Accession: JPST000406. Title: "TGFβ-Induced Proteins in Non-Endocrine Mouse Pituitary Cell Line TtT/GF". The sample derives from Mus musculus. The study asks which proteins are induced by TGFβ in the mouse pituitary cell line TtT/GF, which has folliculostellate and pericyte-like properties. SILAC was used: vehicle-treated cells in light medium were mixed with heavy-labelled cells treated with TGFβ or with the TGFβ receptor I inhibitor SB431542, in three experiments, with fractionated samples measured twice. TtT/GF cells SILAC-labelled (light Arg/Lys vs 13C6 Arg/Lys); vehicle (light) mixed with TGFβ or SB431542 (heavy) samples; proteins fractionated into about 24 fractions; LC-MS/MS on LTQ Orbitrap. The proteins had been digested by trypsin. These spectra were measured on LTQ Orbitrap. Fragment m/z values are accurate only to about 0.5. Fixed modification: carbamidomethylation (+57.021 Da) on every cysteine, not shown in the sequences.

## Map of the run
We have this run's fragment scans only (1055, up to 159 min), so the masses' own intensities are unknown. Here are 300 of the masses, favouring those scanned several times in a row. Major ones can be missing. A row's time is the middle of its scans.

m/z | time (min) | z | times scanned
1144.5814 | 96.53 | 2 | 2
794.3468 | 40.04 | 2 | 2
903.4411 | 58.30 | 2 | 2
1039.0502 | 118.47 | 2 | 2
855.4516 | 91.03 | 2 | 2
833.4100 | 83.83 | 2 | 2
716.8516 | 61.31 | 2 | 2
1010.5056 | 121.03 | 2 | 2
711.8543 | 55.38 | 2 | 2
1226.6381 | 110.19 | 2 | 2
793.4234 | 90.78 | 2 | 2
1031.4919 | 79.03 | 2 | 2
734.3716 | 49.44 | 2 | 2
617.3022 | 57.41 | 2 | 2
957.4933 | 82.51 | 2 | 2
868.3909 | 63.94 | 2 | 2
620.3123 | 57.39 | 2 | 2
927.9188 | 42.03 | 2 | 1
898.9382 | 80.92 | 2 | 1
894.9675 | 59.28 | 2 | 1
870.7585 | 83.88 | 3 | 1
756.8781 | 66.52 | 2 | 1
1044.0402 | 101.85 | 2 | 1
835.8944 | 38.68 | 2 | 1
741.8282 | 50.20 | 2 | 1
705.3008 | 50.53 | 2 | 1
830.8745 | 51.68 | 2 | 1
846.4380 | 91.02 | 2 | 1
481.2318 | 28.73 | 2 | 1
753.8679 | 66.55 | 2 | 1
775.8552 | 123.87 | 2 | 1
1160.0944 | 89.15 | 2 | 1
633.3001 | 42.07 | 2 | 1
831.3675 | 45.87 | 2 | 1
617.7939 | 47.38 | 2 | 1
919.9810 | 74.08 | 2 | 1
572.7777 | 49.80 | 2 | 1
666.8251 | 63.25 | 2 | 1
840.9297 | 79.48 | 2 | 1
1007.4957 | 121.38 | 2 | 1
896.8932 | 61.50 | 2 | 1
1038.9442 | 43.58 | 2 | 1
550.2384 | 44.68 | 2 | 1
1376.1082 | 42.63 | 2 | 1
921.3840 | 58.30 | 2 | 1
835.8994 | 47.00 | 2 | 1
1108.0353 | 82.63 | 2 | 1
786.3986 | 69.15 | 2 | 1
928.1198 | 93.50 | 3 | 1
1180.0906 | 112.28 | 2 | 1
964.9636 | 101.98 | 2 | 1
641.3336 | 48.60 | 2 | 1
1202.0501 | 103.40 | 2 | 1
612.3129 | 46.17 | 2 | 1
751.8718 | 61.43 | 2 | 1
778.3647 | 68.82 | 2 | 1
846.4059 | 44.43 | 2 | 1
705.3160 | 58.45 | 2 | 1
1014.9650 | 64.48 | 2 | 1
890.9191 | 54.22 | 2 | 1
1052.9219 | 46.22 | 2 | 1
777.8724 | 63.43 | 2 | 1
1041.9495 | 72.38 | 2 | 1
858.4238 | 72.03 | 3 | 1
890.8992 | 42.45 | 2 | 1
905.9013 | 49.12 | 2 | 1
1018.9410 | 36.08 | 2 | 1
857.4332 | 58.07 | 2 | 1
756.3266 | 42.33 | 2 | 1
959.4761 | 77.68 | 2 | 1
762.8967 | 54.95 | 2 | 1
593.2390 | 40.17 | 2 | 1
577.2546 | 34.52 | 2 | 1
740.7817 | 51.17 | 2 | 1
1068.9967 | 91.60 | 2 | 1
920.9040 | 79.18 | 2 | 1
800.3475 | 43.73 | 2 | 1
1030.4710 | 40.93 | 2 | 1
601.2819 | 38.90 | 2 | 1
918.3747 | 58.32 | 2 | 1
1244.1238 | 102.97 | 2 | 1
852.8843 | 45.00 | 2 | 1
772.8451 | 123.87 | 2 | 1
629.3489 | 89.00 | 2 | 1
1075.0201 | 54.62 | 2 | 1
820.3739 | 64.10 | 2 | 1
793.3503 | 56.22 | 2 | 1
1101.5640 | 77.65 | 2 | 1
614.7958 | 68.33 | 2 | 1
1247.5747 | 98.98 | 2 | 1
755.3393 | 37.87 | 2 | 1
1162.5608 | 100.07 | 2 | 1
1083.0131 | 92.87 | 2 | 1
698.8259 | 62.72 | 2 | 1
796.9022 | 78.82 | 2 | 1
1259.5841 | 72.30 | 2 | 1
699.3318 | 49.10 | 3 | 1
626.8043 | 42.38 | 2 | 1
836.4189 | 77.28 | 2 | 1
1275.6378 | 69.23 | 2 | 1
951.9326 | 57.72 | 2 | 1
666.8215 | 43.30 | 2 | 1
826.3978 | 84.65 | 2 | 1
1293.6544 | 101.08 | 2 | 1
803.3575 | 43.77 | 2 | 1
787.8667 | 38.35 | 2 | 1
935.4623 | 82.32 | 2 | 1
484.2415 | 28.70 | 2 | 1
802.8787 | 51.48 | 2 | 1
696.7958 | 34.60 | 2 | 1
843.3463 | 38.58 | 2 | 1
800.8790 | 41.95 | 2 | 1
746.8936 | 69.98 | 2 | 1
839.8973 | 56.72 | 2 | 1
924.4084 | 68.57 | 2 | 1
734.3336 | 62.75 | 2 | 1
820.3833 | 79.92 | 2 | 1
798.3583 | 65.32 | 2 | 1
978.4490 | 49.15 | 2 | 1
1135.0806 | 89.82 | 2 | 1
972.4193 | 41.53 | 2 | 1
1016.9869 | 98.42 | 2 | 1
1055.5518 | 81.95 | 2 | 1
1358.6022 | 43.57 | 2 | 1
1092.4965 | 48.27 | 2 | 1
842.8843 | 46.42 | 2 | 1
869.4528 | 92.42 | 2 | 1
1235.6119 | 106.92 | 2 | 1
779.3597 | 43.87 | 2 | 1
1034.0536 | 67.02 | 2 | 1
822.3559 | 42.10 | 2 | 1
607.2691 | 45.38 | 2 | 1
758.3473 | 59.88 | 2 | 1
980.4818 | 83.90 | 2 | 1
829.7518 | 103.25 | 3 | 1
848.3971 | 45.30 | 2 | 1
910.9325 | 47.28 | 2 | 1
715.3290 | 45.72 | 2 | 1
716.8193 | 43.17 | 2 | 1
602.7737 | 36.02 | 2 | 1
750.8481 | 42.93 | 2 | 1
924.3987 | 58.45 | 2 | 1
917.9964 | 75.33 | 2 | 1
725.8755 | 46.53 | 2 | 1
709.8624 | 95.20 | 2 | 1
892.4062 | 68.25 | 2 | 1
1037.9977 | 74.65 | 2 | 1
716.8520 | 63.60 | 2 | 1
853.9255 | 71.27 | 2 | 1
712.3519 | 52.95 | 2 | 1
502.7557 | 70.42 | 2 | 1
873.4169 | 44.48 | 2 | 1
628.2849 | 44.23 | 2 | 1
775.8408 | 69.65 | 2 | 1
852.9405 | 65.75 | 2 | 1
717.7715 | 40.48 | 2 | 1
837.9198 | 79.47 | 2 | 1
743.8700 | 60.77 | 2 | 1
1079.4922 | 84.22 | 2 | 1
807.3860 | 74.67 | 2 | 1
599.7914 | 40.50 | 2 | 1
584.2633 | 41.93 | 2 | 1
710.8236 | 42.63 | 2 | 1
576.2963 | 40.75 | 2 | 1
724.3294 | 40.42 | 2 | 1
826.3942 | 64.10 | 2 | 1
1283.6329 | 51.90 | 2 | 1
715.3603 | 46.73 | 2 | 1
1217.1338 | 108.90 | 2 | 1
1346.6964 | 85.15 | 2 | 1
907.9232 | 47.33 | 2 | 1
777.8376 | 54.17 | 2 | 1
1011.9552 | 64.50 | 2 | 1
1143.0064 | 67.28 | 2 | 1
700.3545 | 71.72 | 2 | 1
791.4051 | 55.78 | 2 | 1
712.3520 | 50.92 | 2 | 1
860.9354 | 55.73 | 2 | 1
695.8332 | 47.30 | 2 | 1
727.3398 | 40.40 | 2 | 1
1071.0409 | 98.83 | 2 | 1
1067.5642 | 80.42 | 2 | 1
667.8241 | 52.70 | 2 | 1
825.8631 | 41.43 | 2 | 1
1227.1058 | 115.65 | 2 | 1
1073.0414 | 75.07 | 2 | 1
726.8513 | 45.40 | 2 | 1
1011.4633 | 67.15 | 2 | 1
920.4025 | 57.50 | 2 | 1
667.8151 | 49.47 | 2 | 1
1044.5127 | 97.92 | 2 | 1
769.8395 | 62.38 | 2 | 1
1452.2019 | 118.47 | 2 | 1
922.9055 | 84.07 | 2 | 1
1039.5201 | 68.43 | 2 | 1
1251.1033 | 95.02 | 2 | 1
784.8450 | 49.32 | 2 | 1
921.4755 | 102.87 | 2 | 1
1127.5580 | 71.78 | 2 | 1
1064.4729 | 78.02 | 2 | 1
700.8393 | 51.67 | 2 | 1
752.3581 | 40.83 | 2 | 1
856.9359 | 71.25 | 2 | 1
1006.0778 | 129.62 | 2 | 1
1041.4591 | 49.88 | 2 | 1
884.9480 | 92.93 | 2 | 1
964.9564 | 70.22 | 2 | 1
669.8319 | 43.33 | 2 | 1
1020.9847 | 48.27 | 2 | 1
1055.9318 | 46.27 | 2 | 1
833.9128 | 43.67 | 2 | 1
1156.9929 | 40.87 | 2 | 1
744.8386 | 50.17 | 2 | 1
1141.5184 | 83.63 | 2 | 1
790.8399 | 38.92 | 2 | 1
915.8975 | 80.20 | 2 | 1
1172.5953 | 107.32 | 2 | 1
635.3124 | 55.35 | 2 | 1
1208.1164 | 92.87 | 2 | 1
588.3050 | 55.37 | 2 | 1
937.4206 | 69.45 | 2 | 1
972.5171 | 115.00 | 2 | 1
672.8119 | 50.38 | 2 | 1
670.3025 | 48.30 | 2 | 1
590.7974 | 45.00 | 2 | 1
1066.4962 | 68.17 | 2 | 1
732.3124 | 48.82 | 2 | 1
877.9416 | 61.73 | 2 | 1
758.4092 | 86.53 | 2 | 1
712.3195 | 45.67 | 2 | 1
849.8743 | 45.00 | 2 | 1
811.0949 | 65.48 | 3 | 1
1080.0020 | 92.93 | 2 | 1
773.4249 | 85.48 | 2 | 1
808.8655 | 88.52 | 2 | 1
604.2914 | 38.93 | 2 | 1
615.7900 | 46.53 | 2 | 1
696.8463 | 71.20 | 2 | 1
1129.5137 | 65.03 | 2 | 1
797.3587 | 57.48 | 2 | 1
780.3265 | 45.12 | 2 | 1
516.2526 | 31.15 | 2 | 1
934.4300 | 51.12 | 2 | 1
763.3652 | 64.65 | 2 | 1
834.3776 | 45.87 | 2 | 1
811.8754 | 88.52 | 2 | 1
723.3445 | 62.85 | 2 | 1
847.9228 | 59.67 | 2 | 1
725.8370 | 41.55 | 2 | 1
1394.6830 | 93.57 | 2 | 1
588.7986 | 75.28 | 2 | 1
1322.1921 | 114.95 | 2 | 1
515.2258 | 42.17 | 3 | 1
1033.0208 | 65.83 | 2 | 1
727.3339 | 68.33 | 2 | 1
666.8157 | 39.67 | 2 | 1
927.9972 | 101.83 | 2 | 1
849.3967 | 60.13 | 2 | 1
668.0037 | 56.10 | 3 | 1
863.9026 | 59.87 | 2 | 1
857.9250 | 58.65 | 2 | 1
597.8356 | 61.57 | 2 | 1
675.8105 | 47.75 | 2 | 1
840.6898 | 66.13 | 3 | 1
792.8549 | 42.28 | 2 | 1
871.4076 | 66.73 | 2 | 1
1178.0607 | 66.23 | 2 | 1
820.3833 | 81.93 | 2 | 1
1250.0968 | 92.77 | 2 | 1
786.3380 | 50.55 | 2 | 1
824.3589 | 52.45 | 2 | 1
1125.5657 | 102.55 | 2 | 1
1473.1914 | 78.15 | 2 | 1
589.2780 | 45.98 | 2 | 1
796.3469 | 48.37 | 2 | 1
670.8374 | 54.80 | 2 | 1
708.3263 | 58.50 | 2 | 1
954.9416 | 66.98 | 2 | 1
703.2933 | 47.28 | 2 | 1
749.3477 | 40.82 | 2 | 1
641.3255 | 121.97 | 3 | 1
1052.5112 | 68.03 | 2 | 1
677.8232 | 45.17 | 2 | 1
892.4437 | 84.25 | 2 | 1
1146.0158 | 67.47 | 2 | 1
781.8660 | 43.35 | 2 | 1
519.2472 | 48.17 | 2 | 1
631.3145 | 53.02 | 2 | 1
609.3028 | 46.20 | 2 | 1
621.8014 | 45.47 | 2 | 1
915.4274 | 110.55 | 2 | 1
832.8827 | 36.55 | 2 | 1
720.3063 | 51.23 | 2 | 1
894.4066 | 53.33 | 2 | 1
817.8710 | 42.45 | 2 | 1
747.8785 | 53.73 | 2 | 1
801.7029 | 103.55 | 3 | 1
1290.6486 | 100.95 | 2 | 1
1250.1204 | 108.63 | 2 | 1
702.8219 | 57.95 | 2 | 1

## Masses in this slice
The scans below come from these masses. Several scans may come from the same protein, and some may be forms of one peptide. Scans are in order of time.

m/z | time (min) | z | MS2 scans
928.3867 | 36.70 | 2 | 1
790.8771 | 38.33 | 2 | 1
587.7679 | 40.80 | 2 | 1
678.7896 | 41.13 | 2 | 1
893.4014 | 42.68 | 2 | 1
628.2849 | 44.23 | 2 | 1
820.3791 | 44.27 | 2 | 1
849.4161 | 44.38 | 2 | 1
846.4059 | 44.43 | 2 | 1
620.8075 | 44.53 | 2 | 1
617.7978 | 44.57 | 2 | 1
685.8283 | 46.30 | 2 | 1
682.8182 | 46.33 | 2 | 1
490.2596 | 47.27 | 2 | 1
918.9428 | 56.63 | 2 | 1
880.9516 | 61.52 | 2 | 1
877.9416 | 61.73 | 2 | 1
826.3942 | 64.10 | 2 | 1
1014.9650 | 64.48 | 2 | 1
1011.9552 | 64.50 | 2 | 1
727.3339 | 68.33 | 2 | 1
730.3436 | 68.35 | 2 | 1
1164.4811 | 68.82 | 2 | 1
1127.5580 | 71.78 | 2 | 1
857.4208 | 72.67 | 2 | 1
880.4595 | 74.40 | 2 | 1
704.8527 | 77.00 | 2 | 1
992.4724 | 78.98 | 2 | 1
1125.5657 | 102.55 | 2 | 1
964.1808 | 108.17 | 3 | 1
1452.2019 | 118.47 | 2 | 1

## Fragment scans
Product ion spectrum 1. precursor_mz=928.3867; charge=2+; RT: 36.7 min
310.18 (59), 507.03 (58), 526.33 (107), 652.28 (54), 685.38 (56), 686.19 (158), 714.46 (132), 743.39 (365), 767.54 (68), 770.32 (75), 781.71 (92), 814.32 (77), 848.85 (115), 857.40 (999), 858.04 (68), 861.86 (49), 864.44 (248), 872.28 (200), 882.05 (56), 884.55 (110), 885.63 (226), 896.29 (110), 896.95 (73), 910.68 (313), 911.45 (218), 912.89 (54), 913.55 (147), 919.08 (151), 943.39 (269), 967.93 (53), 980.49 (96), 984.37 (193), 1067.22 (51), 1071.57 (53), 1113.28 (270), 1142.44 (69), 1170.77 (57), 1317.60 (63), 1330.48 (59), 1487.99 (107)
Proposed peptides:
1. AAPEESEAQAEGCSEER(+6) [0.99]
Source protein: H/ACA ribonucleoprotein complex subunit 2 (Nhp2, Q9CRB2)
Peaks accounted for: y(2) = 310.18; y(4) = 526.33; y(5) = 686.19; y(6) = 743.39; y(7) = 872.28; y(8) = 943.39; y(9) = 1071.57; y(15)^2 = 857.40; b(7) = 714.46; b(9) = 913.55; b(10) = 984.37; b(11) = 1113.28; b(13) = 1330.48; b(8)-H2O = 767.54; b(9)-NH3 = 896.29

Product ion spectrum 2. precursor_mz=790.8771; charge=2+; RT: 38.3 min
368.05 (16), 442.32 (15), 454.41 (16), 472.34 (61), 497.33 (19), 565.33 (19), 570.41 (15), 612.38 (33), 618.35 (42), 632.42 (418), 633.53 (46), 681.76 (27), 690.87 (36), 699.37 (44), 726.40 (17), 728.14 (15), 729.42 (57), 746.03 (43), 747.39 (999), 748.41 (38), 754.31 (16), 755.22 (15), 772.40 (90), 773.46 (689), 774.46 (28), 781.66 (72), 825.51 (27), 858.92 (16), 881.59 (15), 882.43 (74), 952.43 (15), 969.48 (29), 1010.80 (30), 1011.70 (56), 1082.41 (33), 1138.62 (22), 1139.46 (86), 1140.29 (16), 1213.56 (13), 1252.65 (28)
Proposed peptides:
1. AEQLGAEGNVDESQK(+6) [0.99]
Source protein: Putative RNA-binding protein Luc7-like 1 (Luc7l, Q9CYI4)
Peaks accounted for: y(4) = 497.33; y(5) = 612.38; y(7) = 825.51; y(8) = 882.43; y(9) = 1011.70; y(10) = 1082.41; y(11) = 1139.46; y(12) = 1252.65; y(13)^2 = 690.87; b(7) = 699.37; b(10) = 969.48; b(12) = 1213.56; y(11)+i = 1140.29

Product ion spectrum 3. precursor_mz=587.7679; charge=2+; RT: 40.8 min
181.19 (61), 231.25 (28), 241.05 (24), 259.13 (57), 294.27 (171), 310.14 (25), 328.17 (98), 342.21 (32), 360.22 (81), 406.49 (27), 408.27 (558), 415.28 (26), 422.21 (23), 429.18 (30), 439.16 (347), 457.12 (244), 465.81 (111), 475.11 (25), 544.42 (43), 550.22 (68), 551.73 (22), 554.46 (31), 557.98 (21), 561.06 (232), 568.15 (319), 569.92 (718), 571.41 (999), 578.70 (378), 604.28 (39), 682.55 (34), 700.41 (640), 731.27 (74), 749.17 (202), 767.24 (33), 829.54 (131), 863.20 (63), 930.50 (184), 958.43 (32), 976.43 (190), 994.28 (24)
Proposed peptides:
1. EDTEEYNLR(+6) [0.99]
Source protein: Heterogeneous nuclear ribonucleoprotein A3 (Hnrnpa3, Q8BG05)
Peaks accounted for: y(1) = 181.19; y(2) = 294.27; y(3) = 408.27; y(4) = 571.41; y(5) = 700.41; y(6) = 829.54; y(6)^2 = 415.28; y(7) = 930.50; y(7)^2 = 465.81; b(4) = 475.11; b(5) = 604.28; b(6) = 767.24; y(4)-NH3 = 554.46; y(5)-H2O = 682.55; b(3)-H2O = 328.17; b(4)-H2O = 457.12; b(6)-H2O = 749.17; b(8)-H2O = 976.43; parent-H2O^2 = 578.70

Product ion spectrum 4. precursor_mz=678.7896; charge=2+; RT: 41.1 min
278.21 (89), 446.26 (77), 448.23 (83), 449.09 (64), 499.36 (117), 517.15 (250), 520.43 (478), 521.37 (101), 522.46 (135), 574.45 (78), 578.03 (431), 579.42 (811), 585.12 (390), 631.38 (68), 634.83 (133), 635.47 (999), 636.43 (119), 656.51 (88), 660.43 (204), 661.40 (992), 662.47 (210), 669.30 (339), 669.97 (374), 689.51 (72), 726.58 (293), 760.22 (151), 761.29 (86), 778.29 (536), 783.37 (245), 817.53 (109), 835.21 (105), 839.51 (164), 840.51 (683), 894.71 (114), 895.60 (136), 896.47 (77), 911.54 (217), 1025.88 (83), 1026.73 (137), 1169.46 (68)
Proposed peptides:
1. DSQDAGGFGPEDR(+6) [0.99]
Source protein: Plectin (Plec, Q9QXS1)
Peaks accounted for: y(4) = 522.46; y(5) = 579.42; y(6) = 726.58; y(7) = 783.37; y(8) = 840.51; y(9) = 911.54; y(10) = 1026.73; y(11)^2 = 578.03; b(4) = 446.26; b(5) = 517.15; b(6) = 574.45; b(7) = 631.38; b(8) = 778.29; b(9) = 835.21; y(2)-H2O = 278.21; b(5)-H2O = 499.36; b(9)-H2O = 817.53; parent-H2O^2 = 669.97

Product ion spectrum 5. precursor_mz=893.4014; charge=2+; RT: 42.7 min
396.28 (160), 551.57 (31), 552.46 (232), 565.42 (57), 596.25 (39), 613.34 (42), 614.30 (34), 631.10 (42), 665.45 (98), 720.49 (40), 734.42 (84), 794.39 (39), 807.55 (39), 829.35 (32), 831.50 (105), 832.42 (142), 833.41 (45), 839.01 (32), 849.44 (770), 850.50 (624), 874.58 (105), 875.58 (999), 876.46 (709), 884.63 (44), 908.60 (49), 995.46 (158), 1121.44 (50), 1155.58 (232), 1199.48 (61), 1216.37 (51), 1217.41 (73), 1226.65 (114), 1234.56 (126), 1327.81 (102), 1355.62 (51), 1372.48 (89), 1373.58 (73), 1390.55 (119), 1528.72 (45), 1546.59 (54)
Proposed peptides:
1. GDNGDTACSNEIGVGVSK(+6) [0.99]
Source protein: Fibrillin-1 (Fbn1, Q61554)
Peaks accounted for: y(4) = 396.28; y(6) = 552.46; y(7) = 665.45; y(8) = 794.39; y(9) = 908.60; y(10) = 995.46; y(11) = 1155.58; y(12) = 1226.65; y(13) = 1327.81; y(16)^2 = 807.55; b(11) = 1121.44; b(12) = 1234.56; b(14) = 1390.55; b(16) = 1546.59; b(7)-H2O = 613.34; b(12)-H2O = 1216.37; b(12)-NH3 = 1217.41; b(14)-H2O = 1372.48; b(16)-H2O = 1528.72; parent-H2O^2 = 884.63

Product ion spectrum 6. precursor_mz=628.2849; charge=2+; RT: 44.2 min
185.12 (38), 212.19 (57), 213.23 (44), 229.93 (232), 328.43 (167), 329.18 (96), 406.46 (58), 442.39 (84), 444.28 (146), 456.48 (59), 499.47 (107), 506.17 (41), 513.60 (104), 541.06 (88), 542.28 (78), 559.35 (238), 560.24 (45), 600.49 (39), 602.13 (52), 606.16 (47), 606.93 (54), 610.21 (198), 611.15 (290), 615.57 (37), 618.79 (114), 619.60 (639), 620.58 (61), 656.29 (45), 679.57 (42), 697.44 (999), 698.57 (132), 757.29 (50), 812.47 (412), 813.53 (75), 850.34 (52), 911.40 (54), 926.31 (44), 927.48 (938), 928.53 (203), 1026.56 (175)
Proposed peptides:
1. DNVDDPTGNFR(+6) [0.99]
Source protein: Vesicular integral-membrane protein VIP36 (Lman2, Q9DBH5)
Peaks accounted for: y(2) = 328.43; y(3) = 442.39; y(4) = 499.47; y(5) = 600.49; y(6) = 697.44; y(7) = 812.47; y(8) = 927.48; y(9) = 1026.56; b(2) = 229.93; b(4) = 444.28; b(5) = 559.35; b(6) = 656.29; b(7) = 757.29; y(6)-H2O = 679.57; b(2)-H2O = 212.19; b(9)-NH3 = 911.40; parent-H2O^2 = 619.60; b(5)+i = 560.24; y(6)+i = 698.57; y(7)+i = 813.53

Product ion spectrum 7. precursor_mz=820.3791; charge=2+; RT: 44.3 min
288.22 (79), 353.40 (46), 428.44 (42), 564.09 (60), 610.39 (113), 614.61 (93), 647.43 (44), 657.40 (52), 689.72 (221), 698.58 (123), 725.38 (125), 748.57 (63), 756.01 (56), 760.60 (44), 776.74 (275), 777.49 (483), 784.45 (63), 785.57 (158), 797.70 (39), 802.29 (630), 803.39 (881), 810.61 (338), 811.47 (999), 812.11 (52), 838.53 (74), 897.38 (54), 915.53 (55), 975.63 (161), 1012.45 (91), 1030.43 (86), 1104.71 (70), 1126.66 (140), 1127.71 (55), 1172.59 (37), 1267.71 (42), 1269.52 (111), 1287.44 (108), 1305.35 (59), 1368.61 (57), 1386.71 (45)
Proposed peptides:
1. EDQYEHLDAADVTK(+6) [0.99]
Source protein: Heat shock 70 kDa protein 4 (Hspa4, Q61316)
Peaks accounted for: y(3) = 353.40; y(6) = 610.39; y(7) = 725.38; y(8) = 838.53; y(9) = 975.63; y(10) = 1104.71; y(11) = 1267.71; y(12)^2 = 698.58; y(13)^2 = 756.01; b(6) = 802.29; b(7) = 915.53; b(8) = 1030.43; b(10) = 1172.59; b(11) = 1287.44; b(12) = 1386.71; b(6)-H2O = 784.45; b(7)-H2O = 897.38; b(8)-H2O = 1012.45; b(11)-H2O = 1269.52; b(12)-H2O = 1368.61; parent-H2O^2 = 811.47

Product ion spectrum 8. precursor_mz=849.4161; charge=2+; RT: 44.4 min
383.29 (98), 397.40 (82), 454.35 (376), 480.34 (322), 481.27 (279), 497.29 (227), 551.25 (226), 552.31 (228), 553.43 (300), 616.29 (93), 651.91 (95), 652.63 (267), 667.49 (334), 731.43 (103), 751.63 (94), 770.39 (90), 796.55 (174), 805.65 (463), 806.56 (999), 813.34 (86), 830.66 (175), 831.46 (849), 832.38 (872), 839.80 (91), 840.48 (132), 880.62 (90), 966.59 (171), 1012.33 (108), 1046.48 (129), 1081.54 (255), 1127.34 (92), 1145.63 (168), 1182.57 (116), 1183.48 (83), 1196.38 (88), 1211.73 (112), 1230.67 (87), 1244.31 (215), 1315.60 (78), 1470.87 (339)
Proposed peptides:
1. VQGSDSDEEVVVATTR(+6) [0.99]
Source protein: Valine--tRNA ligase (Vars1, Q9Z1Q9)
Peaks accounted for: y(3) = 383.29; y(4) = 454.35; y(5) = 553.43; y(6) = 652.63; y(7) = 751.63; y(8) = 880.62; y(11) = 1211.73; y(14) = 1470.87; b(10) = 1046.48; b(11) = 1145.63; b(13) = 1315.60; parent-H2O^2 = 840.48

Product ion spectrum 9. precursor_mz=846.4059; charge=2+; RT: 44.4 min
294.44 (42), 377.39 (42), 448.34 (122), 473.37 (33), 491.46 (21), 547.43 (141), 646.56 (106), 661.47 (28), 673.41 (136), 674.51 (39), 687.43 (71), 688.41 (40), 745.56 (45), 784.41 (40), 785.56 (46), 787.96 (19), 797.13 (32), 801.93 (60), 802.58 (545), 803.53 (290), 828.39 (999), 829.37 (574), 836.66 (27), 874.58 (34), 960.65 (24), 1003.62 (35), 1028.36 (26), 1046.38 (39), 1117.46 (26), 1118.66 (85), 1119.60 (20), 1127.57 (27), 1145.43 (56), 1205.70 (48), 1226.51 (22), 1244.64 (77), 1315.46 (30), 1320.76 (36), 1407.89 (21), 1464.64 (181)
Relative to scan 8, this peptide measures about 6.02 Da lighter. The peaks in common include scan 8's b(10) and b(11). Shifted by that mass: that scan's y(3) to 377.39, y(4) to 448.34, y(5) to 547.43, y(6) to 646.56, y(7) to 745.56.
Proposed peptides:
1. VQGSDSDEEVVVATTR [0.99]
Source protein: Valine--tRNA ligase (Vars1, Q9Z1Q9)
Peaks accounted for: y(3) = 377.39; y(4) = 448.34; y(5) = 547.43; y(6) = 646.56; y(7) = 745.56; y(8) = 874.58; y(9) = 1003.62; y(10) = 1118.66; y(11) = 1205.70; y(12) = 1320.76; y(13) = 1407.89; y(14) = 1464.64; y(15)^2 = 797.13; b(10) = 1046.38; b(11) = 1145.43; b(12) = 1244.64; b(10)-H2O = 1028.36; b(11)-H2O = 1127.57; b(12)-H2O = 1226.51; y(10)+i = 1119.60

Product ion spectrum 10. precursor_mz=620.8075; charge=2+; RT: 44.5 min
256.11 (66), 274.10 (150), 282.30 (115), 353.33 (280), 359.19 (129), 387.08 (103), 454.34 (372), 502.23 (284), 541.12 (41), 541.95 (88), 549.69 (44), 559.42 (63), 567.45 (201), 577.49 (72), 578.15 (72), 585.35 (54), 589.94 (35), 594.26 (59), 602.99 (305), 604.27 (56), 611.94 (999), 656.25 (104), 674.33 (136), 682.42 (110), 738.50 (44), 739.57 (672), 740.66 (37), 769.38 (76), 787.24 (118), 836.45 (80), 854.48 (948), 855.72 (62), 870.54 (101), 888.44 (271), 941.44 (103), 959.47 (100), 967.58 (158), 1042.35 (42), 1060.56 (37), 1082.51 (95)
Proposed peptides:
1. ASDLDGDLTATR(+6) [0.99]
Source protein: Reticulocalbin-1 (Rcn1, Q05186)
Peaks accounted for: y(2) = 282.30; y(3) = 353.33; y(4) = 454.34; y(5) = 567.45; y(6) = 682.42; y(7) = 739.57; y(8) = 854.48; y(9) = 967.58; y(10) = 1082.51; y(10)^2 = 541.95; y(11)^2 = 585.35; b(3) = 274.10; b(5) = 502.23; b(6) = 559.42; b(7) = 674.33; b(8) = 787.24; b(9) = 888.44; b(10) = 959.47; b(11) = 1060.56; y(8)-H2O = 836.45; b(3)-H2O = 256.11; b(6)-H2O = 541.12; b(7)-H2O = 656.25; b(8)-H2O = 769.38; b(9)-H2O = 870.54; b(10)-H2O = 941.44; a(4) = 359.19; parent-H2O^2 = 611.94; y(7)+i = 740.66

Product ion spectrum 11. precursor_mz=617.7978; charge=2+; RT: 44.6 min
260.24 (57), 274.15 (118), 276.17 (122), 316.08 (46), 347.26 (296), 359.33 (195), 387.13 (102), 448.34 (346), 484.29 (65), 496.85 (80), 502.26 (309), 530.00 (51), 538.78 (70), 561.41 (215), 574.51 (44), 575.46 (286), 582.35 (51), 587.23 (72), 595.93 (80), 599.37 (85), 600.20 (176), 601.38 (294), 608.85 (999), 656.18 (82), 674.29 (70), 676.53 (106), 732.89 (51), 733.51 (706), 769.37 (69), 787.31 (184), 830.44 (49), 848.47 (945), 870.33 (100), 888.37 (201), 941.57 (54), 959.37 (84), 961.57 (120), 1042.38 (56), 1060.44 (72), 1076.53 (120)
Relative to scan 10, this peptide measures about 6.02 Da lighter. Recurring here: that scan's b(3), b(5), b(7), b(8), b(9), b(10) and b(11). Shifted by that mass: scan 10's y(2) to 276.17, y(3) to 347.26, y(4) to 448.34, y(5) to 561.41, y(6) to 676.53.
Proposed peptides:
1. ASDLDGDLTATR [0.99]
Source protein: Reticulocalbin-1 (Rcn1, Q05186)
Peaks accounted for: y(2) = 276.17; y(3) = 347.26; y(4) = 448.34; y(5) = 561.41; y(6) = 676.53; y(7) = 733.51; y(8) = 848.47; y(9) = 961.57; y(10) = 1076.53; y(10)^2 = 538.78; y(11)^2 = 582.35; b(3) = 274.15; b(4) = 387.13; b(5) = 502.26; b(7) = 674.29; b(8) = 787.31; b(9) = 888.37; b(10) = 959.37; b(11) = 1060.44; y(8)-H2O = 830.44; y(10)-H2O^2 = 530.00; b(5)-H2O = 484.29; b(8)-H2O = 769.37; b(9)-H2O = 870.33; b(10)-H2O = 941.57; b(11)-H2O = 1042.38; a(4) = 359.33; parent-H2O^2 = 608.85

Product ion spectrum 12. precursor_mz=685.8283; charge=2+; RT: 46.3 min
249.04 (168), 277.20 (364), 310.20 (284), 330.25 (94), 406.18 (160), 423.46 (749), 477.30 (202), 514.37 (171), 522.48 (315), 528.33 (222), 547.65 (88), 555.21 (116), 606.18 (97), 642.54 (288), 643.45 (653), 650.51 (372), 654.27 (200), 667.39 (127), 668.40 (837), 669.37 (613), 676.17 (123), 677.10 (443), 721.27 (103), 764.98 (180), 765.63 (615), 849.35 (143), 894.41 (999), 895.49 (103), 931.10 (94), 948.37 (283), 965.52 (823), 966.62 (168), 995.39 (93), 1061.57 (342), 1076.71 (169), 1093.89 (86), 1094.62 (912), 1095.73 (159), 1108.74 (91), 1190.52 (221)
Proposed peptides:
1. FEEAEDQVLER(+6) [0.99]
Source protein: Nestin (Nes, Q6P5H2)
Peaks accounted for: y(2) = 310.20; y(3) = 423.46; y(4) = 522.48; y(5) = 650.51; y(6) = 765.63; y(7) = 894.41; y(8) = 965.52; y(9) = 1094.62; b(2) = 277.20; b(3) = 406.18; b(4) = 477.30; b(5) = 606.18; b(6) = 721.27; b(7) = 849.35; b(8) = 948.37; b(9) = 1061.57; b(10) = 1190.52; a(2) = 249.04; parent-H2O^2 = 677.10; y(7)+i = 895.49; y(8)+i = 966.62; y(9)+i = 1095.73

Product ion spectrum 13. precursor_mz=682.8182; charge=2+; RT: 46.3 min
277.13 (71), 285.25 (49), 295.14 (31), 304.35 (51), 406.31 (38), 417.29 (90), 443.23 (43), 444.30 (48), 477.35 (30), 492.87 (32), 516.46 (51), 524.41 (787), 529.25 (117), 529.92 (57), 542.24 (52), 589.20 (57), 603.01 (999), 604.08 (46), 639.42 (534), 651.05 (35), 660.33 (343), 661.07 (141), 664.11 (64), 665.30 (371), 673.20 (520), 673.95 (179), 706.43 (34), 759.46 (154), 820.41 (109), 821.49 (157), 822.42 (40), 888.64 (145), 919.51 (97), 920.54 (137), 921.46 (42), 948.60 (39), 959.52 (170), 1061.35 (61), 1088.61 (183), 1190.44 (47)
Relative to scan 12, this peptide measures about 6.02 Da lighter. The peaks in common include scan 12's b(2), b(3), b(4), b(8) and b(10). Shifted by that mass: that scan's y(2) to 304.35, y(3) to 417.29, y(4) to 516.46, y(6) to 759.46, y(7) to 888.64.
Proposed peptides:
1. FEEAEDQVLER [0.99]
Source protein: Nestin (Nes, Q6P5H2)
Peaks accounted for: y(2) = 304.35; y(3) = 417.29; y(4) = 516.46; y(6) = 759.46; y(7) = 888.64; y(8) = 959.52; y(9) = 1088.61; b(2) = 277.13; b(3) = 406.31; b(4) = 477.35; b(8) = 948.60; b(10) = 1190.44; a(8) = 920.54; parent-H2O^2 = 673.95

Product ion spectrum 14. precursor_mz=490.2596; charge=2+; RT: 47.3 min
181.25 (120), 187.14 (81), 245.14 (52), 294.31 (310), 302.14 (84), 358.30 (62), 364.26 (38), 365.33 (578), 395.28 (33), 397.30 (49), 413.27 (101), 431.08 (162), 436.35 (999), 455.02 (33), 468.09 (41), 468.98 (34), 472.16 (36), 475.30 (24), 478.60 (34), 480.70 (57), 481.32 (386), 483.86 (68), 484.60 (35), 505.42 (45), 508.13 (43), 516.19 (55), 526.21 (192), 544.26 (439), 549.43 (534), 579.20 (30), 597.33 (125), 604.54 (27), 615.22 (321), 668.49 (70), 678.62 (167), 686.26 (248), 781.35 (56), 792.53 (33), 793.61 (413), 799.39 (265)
Proposed peptides:
1. ADDELAALR(+6) [0.99]
Source protein: Nestin (Nes, Q6P5H2)
Peaks accounted for: y(1) = 181.25; y(2) = 294.31; y(3) = 365.33; y(4) = 436.35; y(5) = 549.43; y(6) = 678.62; y(7) = 793.61; y(7)^2 = 397.30; y(8)^2 = 455.02; b(2) = 187.14; b(3) = 302.14; b(4) = 431.08; b(5) = 544.26; b(6) = 615.22; b(7) = 686.26; b(8) = 799.39; b(4)-H2O = 413.27; b(5)-H2O = 526.21; b(6)-H2O = 597.33; b(8)-H2O = 781.35; parent-H2O^2 = 481.32

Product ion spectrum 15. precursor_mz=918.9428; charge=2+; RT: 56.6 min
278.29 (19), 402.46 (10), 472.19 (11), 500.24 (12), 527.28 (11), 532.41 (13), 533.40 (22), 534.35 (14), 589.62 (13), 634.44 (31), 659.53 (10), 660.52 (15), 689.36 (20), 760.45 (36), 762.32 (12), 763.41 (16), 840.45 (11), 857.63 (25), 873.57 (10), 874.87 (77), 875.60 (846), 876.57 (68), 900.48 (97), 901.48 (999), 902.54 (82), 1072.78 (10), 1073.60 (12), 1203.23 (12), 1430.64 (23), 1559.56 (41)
Proposed peptides:
1. DAGFQALEEQNQVEPR(+6) [0.65]
Source protein: Golgi integral membrane protein 4 (Golim4, D3YVW2), if the peptide is right
Peaks accounted for: y(2) = 278.29; y(5) = 634.44; b(13) = 1430.64; b(14) = 1559.56

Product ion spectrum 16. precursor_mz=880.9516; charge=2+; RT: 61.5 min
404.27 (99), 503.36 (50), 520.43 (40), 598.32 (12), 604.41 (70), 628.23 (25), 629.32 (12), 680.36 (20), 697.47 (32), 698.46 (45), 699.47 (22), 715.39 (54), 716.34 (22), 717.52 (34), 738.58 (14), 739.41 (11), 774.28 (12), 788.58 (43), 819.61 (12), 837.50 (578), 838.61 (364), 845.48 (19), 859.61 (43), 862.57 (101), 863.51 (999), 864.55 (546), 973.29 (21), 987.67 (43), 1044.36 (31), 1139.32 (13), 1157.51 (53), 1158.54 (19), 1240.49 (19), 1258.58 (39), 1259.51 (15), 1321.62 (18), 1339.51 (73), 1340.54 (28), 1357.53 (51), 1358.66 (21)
Proposed peptides:
1. TEEDEGLQAALTVPGPK(+6) [0.90]
Source protein: Nestin (Nes, Q6P5H2)
Peaks accounted for: y(4) = 404.27; y(5) = 503.36; y(6) = 604.41; y(7) = 717.52; y(8) = 788.58; y(9) = 859.61; y(10) = 987.67; b(9) = 973.29; b(10) = 1044.36; b(11) = 1157.51; b(12) = 1258.58; b(11)+i = 1158.54; b(12)+i = 1259.51

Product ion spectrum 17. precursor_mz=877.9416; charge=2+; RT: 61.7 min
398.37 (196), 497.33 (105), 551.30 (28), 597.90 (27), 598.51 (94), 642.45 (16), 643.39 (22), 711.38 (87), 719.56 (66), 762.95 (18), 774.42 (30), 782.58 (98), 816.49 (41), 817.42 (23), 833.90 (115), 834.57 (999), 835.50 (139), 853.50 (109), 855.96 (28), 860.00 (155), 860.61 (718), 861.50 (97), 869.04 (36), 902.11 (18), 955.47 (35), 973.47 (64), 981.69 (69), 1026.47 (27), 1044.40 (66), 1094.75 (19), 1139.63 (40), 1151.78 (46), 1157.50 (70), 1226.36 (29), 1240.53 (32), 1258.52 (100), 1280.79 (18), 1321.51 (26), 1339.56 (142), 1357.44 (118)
Relative to scan 16, the neutral mass is about 6.02 Da lighter. Recurring here: scan 16's b(9), b(10), b(11) and b(12). Shifted by that mass: that scan's y(4) to 398.37, y(5) to 497.33, y(6) to 598.51, y(7) to 711.38, y(8) to 782.58.
Proposed peptides:
1. TEEDEGLQAALTVPGPK [0.99]
Source protein: Nestin (Nes, Q6P5H2)
Peaks accounted for: y(4) = 398.37; y(5) = 497.33; y(6) = 598.51; y(7) = 711.38; y(8) = 782.58; y(9) = 853.50; y(10) = 981.69; y(11) = 1094.75; y(12) = 1151.78; y(13) = 1280.79; b(7) = 774.42; b(9) = 973.47; b(10) = 1044.40; b(11) = 1157.50; b(12) = 1258.52; b(13) = 1357.44; b(6)-H2O = 643.39; b(9)-H2O = 955.47; b(10)-H2O = 1026.47; b(11)-H2O = 1139.63; b(12)-H2O = 1240.53; b(13)-H2O = 1339.56; parent-H2O^2 = 869.04

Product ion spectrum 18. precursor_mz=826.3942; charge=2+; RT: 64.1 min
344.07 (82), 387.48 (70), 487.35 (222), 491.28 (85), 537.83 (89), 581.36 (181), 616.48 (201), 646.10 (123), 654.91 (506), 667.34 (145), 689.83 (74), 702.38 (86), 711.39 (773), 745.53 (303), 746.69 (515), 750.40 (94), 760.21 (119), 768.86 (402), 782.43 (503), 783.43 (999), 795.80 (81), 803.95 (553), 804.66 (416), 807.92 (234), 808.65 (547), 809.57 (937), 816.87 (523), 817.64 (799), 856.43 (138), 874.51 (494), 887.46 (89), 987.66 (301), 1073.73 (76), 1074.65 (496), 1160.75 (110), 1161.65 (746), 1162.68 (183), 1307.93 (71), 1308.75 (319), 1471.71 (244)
Proposed peptides:
1. DDIFSSLEEEGK(+6)DR(+6) [0.99]
Source protein: Emerin (Emd, O08579)
Peaks accounted for: y(4) = 487.35; y(5) = 616.48; y(6) = 745.53; y(7) = 874.51; y(8) = 987.66; y(9) = 1074.65; y(9)^2 = 537.83; y(10) = 1161.65; y(10)^2 = 581.36; y(11) = 1308.75; y(11)^2 = 654.91; y(12)^2 = 711.39; y(13)^2 = 768.86; b(3) = 344.07; b(4) = 491.28; b(13) = 1471.71; y(7)-H2O = 856.43; y(11)-H2O^2 = 646.10; y(12)-H2O^2 = 702.38; y(13)-H2O^2 = 760.21; a(7) = 750.40; parent-H2O^2 = 817.64; y(10)+i = 1162.68

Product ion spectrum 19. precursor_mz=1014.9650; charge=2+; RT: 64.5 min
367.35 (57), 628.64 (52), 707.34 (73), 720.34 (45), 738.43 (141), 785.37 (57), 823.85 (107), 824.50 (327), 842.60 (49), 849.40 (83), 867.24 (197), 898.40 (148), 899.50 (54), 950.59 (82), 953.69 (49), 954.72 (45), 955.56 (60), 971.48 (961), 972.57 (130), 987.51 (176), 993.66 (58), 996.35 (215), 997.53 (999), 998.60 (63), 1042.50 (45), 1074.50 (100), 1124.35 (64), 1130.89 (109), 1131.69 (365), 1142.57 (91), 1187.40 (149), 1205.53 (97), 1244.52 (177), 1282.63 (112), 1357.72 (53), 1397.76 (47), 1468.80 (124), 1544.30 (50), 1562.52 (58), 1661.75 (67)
Proposed peptides:
1. LDQEDALLGSYPVDDGCR(+6) [0.90]
Source protein: Tubulin-folding cofactor B (Tbcb, Q9D1E6)
Peaks accounted for: y(7) = 824.50; y(8) = 987.51; y(9) = 1074.50; y(10) = 1131.69; y(11) = 1244.52; y(12) = 1357.72; b(7) = 785.37; b(8) = 898.40; b(9) = 955.56; b(10) = 1042.50; b(11) = 1205.53; b(11)-H2O = 1187.40; b(8)+i = 899.50

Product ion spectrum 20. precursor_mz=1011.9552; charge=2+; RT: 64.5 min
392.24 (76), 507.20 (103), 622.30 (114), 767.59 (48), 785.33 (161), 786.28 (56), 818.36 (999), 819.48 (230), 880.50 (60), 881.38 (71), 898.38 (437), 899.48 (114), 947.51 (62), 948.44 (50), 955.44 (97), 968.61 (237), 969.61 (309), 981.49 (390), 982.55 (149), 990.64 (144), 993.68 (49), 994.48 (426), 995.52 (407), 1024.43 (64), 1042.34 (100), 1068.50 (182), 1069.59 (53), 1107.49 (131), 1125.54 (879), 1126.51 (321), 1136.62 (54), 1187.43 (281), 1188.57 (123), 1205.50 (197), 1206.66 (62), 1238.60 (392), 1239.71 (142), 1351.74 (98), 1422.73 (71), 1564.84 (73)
Against scan 19, the neutral mass is about 6.02 Da lighter. Shared peaks include scan 19's b(7), b(8) and b(11). Moved by the same mass: that scan's y(7) to 818.36, y(8) to 981.49, y(9) to 1068.50, y(10) to 1125.54, y(11) to 1238.60.
Proposed peptides:
1. LDQEDALLGSYPVDDGCR [0.99]
Source protein: Tubulin-folding cofactor B (Tbcb, Q9D1E6)
Peaks accounted for: y(3) = 392.24; y(4) = 507.20; y(5) = 622.30; y(7) = 818.36; y(8) = 981.49; y(9) = 1068.50; y(10) = 1125.54; y(11) = 1238.60; y(12) = 1351.74; y(13) = 1422.73; b(7) = 785.33; b(8) = 898.38; b(11) = 1205.50; y(10)-H2O = 1107.49; b(8)-H2O = 880.50; b(8)-NH3 = 881.38; b(10)-H2O = 1024.43; b(9) or y(17)^2 = 955.44; b(7)+i = 786.28; y(7)+i = 819.48; b(8)+i = 899.48; y(8)+i = 982.55; y(9)+i = 1069.59; y(10)+i = 1126.51; b(11)+i = 1206.66; y(11)+i = 1239.71

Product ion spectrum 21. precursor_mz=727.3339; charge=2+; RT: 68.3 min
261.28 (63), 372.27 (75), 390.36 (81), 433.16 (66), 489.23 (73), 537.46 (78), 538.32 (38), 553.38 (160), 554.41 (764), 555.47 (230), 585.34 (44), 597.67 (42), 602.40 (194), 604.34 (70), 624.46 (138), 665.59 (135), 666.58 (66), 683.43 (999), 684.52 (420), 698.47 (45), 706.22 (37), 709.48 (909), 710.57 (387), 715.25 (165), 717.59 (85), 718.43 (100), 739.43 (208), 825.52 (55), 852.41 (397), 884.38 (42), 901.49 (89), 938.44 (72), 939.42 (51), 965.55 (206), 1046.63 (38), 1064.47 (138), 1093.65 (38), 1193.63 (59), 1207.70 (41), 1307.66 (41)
Proposed peptides:
1. DMNQILDAYENK [0.99]
Source protein: Tryptophan--tRNA ligase, cytoplasmic (Wars1, P32921)
Peaks accounted for: y(2) = 261.28; y(3) = 390.36; y(4) = 553.38; y(5) = 624.46; y(6) = 739.43; y(7) = 852.41; y(8) = 965.55; y(9) = 1093.65; y(10) = 1207.70; y(10)^2 = 604.34; b(4) = 489.23; b(5) = 602.40; b(6) = 715.25; b(8) = 901.49; b(9) = 1064.47; b(10) = 1193.63; b(11) = 1307.66; y(3)-H2O = 372.27; b(5)-NH3 = 585.34; b(6)-NH3 = 698.47; b(8)-NH3 = 884.38; b(9)-H2O = 1046.63; parent-H2O^2 = 718.43

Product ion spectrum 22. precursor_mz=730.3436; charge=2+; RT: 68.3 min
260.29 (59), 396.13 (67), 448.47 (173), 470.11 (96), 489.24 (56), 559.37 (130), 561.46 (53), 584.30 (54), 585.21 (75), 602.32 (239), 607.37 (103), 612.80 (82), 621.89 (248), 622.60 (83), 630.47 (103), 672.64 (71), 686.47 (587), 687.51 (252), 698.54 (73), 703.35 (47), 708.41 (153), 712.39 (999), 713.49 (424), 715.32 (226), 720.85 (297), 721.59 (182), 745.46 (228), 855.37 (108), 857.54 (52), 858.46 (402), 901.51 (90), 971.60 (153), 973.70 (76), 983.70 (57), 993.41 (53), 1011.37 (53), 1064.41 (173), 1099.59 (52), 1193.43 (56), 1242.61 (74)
Relative to scan 21, the neutral mass is about 6.02 Da heavier. Recurring here: scan 21's b(4), b(5), b(6), b(8) and b(9). Moved by the same mass: that scan's y(4) to 559.37, y(5) to 630.47, y(6) to 745.46, y(7) to 858.46, y(8) to 971.60.
Proposed peptides:
1. DMNQILDAYENK(+6) [0.99]
Source protein: Tryptophan--tRNA ligase, cytoplasmic (Wars1, P32921)
Peaks accounted for: y(4) = 559.37; y(5) = 630.47; y(6) = 745.46; y(7) = 858.46; y(8) = 971.60; y(9) = 1099.59; y(10)^2 = 607.37; b(4) = 489.24; b(5) = 602.32; b(6) = 715.32; b(8) = 901.51; b(9) = 1064.41; b(5)-H2O = 584.30; b(5)-NH3 = 585.21; b(6)-NH3 = 698.54; parent-H2O^2 = 721.59

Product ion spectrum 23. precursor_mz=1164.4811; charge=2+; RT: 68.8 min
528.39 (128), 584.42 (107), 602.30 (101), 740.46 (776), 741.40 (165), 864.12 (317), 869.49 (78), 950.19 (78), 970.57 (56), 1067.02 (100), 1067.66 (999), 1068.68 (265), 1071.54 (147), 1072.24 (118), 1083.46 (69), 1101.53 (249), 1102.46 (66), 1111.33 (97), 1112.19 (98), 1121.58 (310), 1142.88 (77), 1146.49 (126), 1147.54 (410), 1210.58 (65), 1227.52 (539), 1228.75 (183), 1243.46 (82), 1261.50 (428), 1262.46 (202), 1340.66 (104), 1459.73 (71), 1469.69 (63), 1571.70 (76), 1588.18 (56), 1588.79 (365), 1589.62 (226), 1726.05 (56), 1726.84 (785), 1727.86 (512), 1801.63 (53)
Proposed peptides:
1. GEGWGDPCELCPTEPDEAFR(+6) [0.99]
Source protein: Fibrillin-1 (Fbn1, Q61554)
Peaks accounted for: y(4) = 528.39; y(6) = 740.46; y(7) = 869.49; y(8) = 970.57; y(9) = 1067.66; y(10) = 1227.52; y(11) = 1340.66; y(12) = 1469.69; y(14) = 1726.84; y(14)^2 = 864.12; y(16)^2 = 950.19; y(18)^2 = 1071.54; b(6) = 602.30; b(10) = 1101.53; b(11) = 1261.50; b(13) = 1459.73; b(14) = 1588.79; y(10)-NH3 = 1210.58; b(6)-H2O = 584.42; b(10)-H2O = 1083.46; b(11)-H2O = 1243.46; b(14)-NH3 = 1571.70; y(6)+i = 741.40; y(9)+i = 1068.68; b(10)+i = 1102.46; b(11)+i = 1262.46; b(14)+i = 1589.62; y(14)+i = 1727.86

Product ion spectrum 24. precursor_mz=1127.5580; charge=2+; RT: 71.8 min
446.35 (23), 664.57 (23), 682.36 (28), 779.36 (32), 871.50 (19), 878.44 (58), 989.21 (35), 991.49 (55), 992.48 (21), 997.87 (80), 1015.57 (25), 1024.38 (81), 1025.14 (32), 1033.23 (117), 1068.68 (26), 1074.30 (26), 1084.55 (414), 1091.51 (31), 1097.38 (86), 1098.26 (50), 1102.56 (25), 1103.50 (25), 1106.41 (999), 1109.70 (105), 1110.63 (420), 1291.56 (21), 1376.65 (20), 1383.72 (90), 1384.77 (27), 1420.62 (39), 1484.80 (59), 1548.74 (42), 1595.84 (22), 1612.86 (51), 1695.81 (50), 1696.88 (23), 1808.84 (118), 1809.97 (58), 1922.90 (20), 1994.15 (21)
Proposed peptides:
1. NDVITVQTPAFAESVTEGDVR(+6) [0.70]
Source protein: Dihydrolipoyllysine-residue succinyltransferase component of 2-oxoglutarate dehydrogenase complex, mitochondrial (Dlst, Q9D2G2), if the peptide is right
Peaks accounted for: y(6) = 682.36; y(10) = 1068.68; y(13) = 1383.72; y(14) = 1484.80; y(15) = 1612.86; b(8) = 871.50; y(15)-NH3 = 1595.84; y(13)+i = 1384.77

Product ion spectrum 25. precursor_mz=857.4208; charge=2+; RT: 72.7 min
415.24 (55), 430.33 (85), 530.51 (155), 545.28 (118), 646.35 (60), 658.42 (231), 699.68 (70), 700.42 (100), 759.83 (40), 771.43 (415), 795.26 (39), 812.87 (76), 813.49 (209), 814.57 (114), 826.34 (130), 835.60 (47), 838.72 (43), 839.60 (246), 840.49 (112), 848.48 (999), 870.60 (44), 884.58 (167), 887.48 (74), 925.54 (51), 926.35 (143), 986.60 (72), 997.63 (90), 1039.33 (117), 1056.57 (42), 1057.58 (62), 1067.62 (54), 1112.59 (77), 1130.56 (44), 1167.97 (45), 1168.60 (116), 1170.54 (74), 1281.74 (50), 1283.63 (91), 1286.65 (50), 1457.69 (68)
Proposed peptides:
1. QQSEEDLLLQDFSR(+6) [0.99]
Source protein: Translocon-associated protein subunit gamma (Ssr3, Q9DCF9)
Peaks accounted for: y(3) = 415.24; y(4) = 530.51; y(5) = 658.42; y(6) = 771.43; y(7) = 884.58; y(8) = 997.63; y(9) = 1112.59; y(12) = 1457.69; b(9) = 1056.57; b(6)-NH3 = 700.42; b(7)-NH3 = 813.49; b(8)-H2O = 925.54; b(8)-NH3 = 926.35; b(11)-H2O = 1281.74; parent-H2O^2 = 848.48; b(7)-NH3+i = 814.57

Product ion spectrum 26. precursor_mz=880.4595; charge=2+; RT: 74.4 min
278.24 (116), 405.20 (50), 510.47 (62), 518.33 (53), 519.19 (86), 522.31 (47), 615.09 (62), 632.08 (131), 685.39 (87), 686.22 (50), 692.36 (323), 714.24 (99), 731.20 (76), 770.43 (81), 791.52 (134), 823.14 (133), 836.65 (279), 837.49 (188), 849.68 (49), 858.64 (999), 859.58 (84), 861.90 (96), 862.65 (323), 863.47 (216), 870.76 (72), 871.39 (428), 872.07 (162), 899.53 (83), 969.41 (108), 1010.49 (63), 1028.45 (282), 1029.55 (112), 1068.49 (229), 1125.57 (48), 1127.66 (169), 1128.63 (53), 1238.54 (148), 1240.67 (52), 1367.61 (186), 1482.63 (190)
Proposed peptides:
1. AGLELEQEVVGLEDPR(+6) [0.99]
Source protein: Nestin (Nes, Q6P5H2)
Peaks accounted for: y(2) = 278.24; y(4) = 522.31; y(6) = 692.36; y(7) = 791.52; y(9)^2 = 510.47; b(9) = 969.41; b(10) = 1068.49; b(11) = 1125.57; b(12) = 1238.54; b(13) = 1367.61; b(14) = 1482.63; parent-H2O^2 = 871.39

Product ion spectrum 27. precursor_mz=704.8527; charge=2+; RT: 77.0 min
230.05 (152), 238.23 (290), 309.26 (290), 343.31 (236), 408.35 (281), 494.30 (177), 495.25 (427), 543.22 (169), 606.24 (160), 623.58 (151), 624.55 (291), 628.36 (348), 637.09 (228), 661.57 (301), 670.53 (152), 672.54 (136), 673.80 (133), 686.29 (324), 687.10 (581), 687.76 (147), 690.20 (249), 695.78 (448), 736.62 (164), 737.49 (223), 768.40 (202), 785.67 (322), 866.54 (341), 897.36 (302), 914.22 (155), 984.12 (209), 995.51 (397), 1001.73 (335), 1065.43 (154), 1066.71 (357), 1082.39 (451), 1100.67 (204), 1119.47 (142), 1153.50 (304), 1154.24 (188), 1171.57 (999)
Proposed peptides:
1. DNLAEELESVAGR(+6) [0.99]
Source protein: Nestin (Nes, Q6P5H2)
Peaks accounted for: y(2) = 238.23; y(3) = 309.26; y(4) = 408.35; y(5) = 495.25; y(6) = 624.55; y(7) = 737.49; y(8) = 866.54; y(9) = 995.51; y(10) = 1066.71; b(2) = 230.05; b(3) = 343.31; b(5) = 543.22; b(6) = 672.54; b(7) = 785.67; b(9) = 1001.73; b(10) = 1100.67; b(11) = 1171.57; b(7)-NH3 = 768.40; parent-H2O^2 = 695.78

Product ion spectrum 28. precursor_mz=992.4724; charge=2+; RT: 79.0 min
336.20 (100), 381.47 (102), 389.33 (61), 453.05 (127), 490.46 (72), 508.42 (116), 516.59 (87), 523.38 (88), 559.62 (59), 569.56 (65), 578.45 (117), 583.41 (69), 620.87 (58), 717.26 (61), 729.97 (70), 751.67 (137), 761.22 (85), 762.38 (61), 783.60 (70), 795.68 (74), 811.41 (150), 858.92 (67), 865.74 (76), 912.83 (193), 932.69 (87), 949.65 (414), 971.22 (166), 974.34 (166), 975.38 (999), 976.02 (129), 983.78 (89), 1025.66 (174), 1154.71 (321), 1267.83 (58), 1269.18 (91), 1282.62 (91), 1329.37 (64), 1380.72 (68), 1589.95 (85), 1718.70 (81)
Proposed peptides:
1. SWDTNLIECNLDQELK(+6) [0.99]
Source protein: Microtubule-associated protein 1B (Map1b, P14873)
Peaks accounted for: y(4) = 523.38; y(6) = 751.67; y(7) = 865.74; y(8) = 1025.66; y(9) = 1154.71; y(10) = 1267.83; y(11) = 1380.72; b(3) = 389.33; b(4) = 490.46; b(6) = 717.26; b(13) = 1589.95; b(14) = 1718.70; parent-H2O^2 = 983.78

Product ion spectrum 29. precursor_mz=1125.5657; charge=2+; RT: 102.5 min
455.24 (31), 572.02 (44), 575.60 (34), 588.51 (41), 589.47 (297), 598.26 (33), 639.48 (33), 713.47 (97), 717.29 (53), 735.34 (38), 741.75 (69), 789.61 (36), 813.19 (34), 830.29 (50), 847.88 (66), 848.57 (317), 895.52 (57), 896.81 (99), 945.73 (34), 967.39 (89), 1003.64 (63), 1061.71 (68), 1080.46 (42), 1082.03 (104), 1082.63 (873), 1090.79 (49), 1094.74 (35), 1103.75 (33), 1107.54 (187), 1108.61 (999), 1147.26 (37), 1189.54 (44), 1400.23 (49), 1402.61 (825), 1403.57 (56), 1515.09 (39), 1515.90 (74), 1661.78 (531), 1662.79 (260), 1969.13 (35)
Proposed peptides:
1. EDPFVFIPEDDPLFPPIEK(+6) [0.99]
Source protein: RNA cytosine C(5)-methyltransferase NSUN2 (Nsun2, Q1HFZ0)
Peaks accounted for: y(5) = 589.47; y(9) = 1061.71; y(12) = 1402.61; y(13) = 1515.90; y(17)^2 = 1003.64; b(5) = 588.51; b(6) = 735.34; b(7) = 848.57; b(8) = 945.73; b(10) = 1189.54; b(14) = 1661.78; b(17) = 1969.13; b(6)-H2O = 717.29; b(7)-H2O = 830.29; y(12)+i = 1403.57

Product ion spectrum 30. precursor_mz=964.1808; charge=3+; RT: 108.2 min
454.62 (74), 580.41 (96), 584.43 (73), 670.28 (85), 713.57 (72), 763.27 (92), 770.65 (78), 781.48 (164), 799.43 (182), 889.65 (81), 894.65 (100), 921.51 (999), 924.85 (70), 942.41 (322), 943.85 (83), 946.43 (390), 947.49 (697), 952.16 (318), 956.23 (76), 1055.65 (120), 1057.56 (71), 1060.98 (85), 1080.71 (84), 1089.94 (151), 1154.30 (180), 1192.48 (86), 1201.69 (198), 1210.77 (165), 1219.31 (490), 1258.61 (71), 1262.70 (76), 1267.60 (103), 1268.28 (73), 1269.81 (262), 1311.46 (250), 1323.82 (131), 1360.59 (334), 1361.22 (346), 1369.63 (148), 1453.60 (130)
Proposed peptides:
1. DELILEGNDIELVSNSAALIQQATTVK(+6) [0.90]
Source protein: Large ribosomal subunit protein uL6 (Rpl9, P51410)
Peaks accounted for: y(7) = 781.48; y(8) = 894.65; y(18)^2 = 946.43; y(20)^2 = 1060.98; y(21)^2 = 1089.94; y(22)^2 = 1154.30; y(23)^2 = 1210.77; y(24)^2 = 1267.60; y(25)^2 = 1323.82; b(5) = 584.43; b(6) = 713.57; b(7) = 770.65; b(13) = 1453.60; b(18)^2 = 942.41; b(20)^2 = 1055.65; b(23)^2 = 1219.31; b(24)^2 = 1269.81; b(26)^2 = 1369.63; y(21)-H2O^2 = 1080.71; y(23)-H2O^2 = 1201.69; b(25)-H2O^2 = 1311.46; b(26)-H2O^2 = 1360.59

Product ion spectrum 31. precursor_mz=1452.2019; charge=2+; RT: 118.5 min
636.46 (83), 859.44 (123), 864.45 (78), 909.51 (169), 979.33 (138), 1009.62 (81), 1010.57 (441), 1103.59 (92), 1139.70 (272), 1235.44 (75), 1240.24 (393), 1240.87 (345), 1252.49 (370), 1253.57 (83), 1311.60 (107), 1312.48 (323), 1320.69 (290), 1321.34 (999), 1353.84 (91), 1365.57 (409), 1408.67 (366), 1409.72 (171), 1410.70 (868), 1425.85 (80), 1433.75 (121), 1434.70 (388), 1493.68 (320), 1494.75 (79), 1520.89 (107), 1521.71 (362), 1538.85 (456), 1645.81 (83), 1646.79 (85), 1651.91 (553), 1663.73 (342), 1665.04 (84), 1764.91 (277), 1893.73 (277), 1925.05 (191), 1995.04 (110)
Proposed peptides:
1. FDPTQFQDCIIQGLTETGTDLEAVAK(+6) [0.99]
Source protein: eIF5-mimic protein 2 (Bzw1, Q9CQC6)
Peaks accounted for: y(6) = 636.46; y(9) = 909.51; y(10) = 1010.57; y(11) = 1139.70; y(12) = 1240.87; y(13) = 1353.84; y(14) = 1410.70; y(15) = 1538.85; y(16) = 1651.91; y(18) = 1925.05; y(24)^2 = 1321.34; b(7) = 864.45; b(8) = 979.33; b(10) = 1252.49; b(11) = 1365.57; b(12) = 1493.68; b(14) = 1663.73; b(16) = 1893.73; b(17) = 1995.04; y(15)-H2O = 1520.89; b(10)-NH3 = 1235.44; b(14)-H2O = 1645.81; y(17) or b(15) = 1764.91; b(10)+i = 1253.57; b(12)+i = 1494.75

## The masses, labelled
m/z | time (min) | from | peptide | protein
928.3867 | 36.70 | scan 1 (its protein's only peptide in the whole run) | AAPEESEAQAEGCSEER(+6) | Nhp2 (rests on one peptide)
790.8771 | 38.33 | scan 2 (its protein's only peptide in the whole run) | AEQLGAEGNVDESQK(+6) | Luc7l (rests on one peptide)
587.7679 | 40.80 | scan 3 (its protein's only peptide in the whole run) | EDTEEYNLR(+6) | Hnrnpa3 (rests on one peptide)
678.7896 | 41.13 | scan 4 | DSQDAGGFGPEDR(+6) | Plec
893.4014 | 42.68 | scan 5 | GDNGDTACSNEIGVGVSK(+6) | Fbn1
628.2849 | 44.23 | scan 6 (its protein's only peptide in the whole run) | DNVDDPTGNFR(+6) | Lman2 (rests on one peptide)
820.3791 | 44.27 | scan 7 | EDQYEHLDAADVTK(+6) | Hspa4
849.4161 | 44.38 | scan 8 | VQGSDSDEEVVVATTR(+6) | Vars1
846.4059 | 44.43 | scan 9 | VQGSDSDEEVVVATTR | Vars1
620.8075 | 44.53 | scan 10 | ASDLDGDLTATR(+6) | Rcn1
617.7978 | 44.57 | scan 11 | ASDLDGDLTATR | Rcn1
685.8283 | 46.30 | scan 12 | FEEAEDQVLER(+6) | Nes
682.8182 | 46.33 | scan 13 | FEEAEDQVLER | Nes
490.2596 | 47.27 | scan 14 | ADDELAALR(+6) | Nes
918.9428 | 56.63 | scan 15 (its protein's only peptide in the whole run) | DAGFQALEEQNQVEPR(+6) (uncertain) | Golim4, if the peptide is right (rests on one peptide)
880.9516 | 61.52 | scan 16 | TEEDEGLQAALTVPGPK(+6) | Nes
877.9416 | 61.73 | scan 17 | TEEDEGLQAALTVPGPK | Nes
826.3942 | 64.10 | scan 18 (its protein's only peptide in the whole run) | DDIFSSLEEEGK(+6)DR(+6) | Emd (rests on one peptide)
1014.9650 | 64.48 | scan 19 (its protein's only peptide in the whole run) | LDQEDALLGSYPVDDGCR(+6) | Tbcb (rests on one peptide)
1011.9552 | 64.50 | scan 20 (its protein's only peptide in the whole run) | LDQEDALLGSYPVDDGCR | Tbcb (rests on one peptide)
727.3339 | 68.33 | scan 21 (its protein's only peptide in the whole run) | DMNQILDAYENK | Wars1 (rests on one peptide)
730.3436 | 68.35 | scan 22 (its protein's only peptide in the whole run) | DMNQILDAYENK(+6) | Wars1 (rests on one peptide)
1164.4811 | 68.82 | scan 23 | GEGWGDPCELCPTEPDEAFR(+6) | Fbn1
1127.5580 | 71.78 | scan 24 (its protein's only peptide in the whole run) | NDVITVQTPAFAESVTEGDVR(+6) (uncertain) | Dlst, if the peptide is right (rests on one peptide)
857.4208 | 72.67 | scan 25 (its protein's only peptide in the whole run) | QQSEEDLLLQDFSR(+6) | Ssr3 (rests on one peptide)
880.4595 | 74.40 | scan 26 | AGLELEQEVVGLEDPR(+6) | Nes
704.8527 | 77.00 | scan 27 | DNLAEELESVAGR(+6) | Nes
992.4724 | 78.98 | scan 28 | SWDTNLIECNLDQELK(+6) | Map1b
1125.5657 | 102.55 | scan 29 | EDPFVFIPEDDPLFPPIEK(+6) | Nsun2
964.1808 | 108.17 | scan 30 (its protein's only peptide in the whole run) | DELILEGNDIELVSNSAALIQQATTVK(+6) | Rpl9 (rests on one peptide)
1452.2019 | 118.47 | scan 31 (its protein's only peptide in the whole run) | FDPTQFQDCIIQGLTETGTDLEAVAK(+6) | Bzw1 (rests on one peptide)

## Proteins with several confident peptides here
- Scans 5 and 23: 2 peptides of Fibrillin-1 (Fbn1, Q61554). These scans cover residues 1544-1561 and 2091-2110 of its 2873 residues.
- Scans 12, 13, 14, 16, 17, 26 and 27: 5 peptides of Nestin (Nes, Q6P5H2). These scans cover residues 56-64, 82-94, 709-719, 1354-1369 and 1459-1475 of its 1864 residues.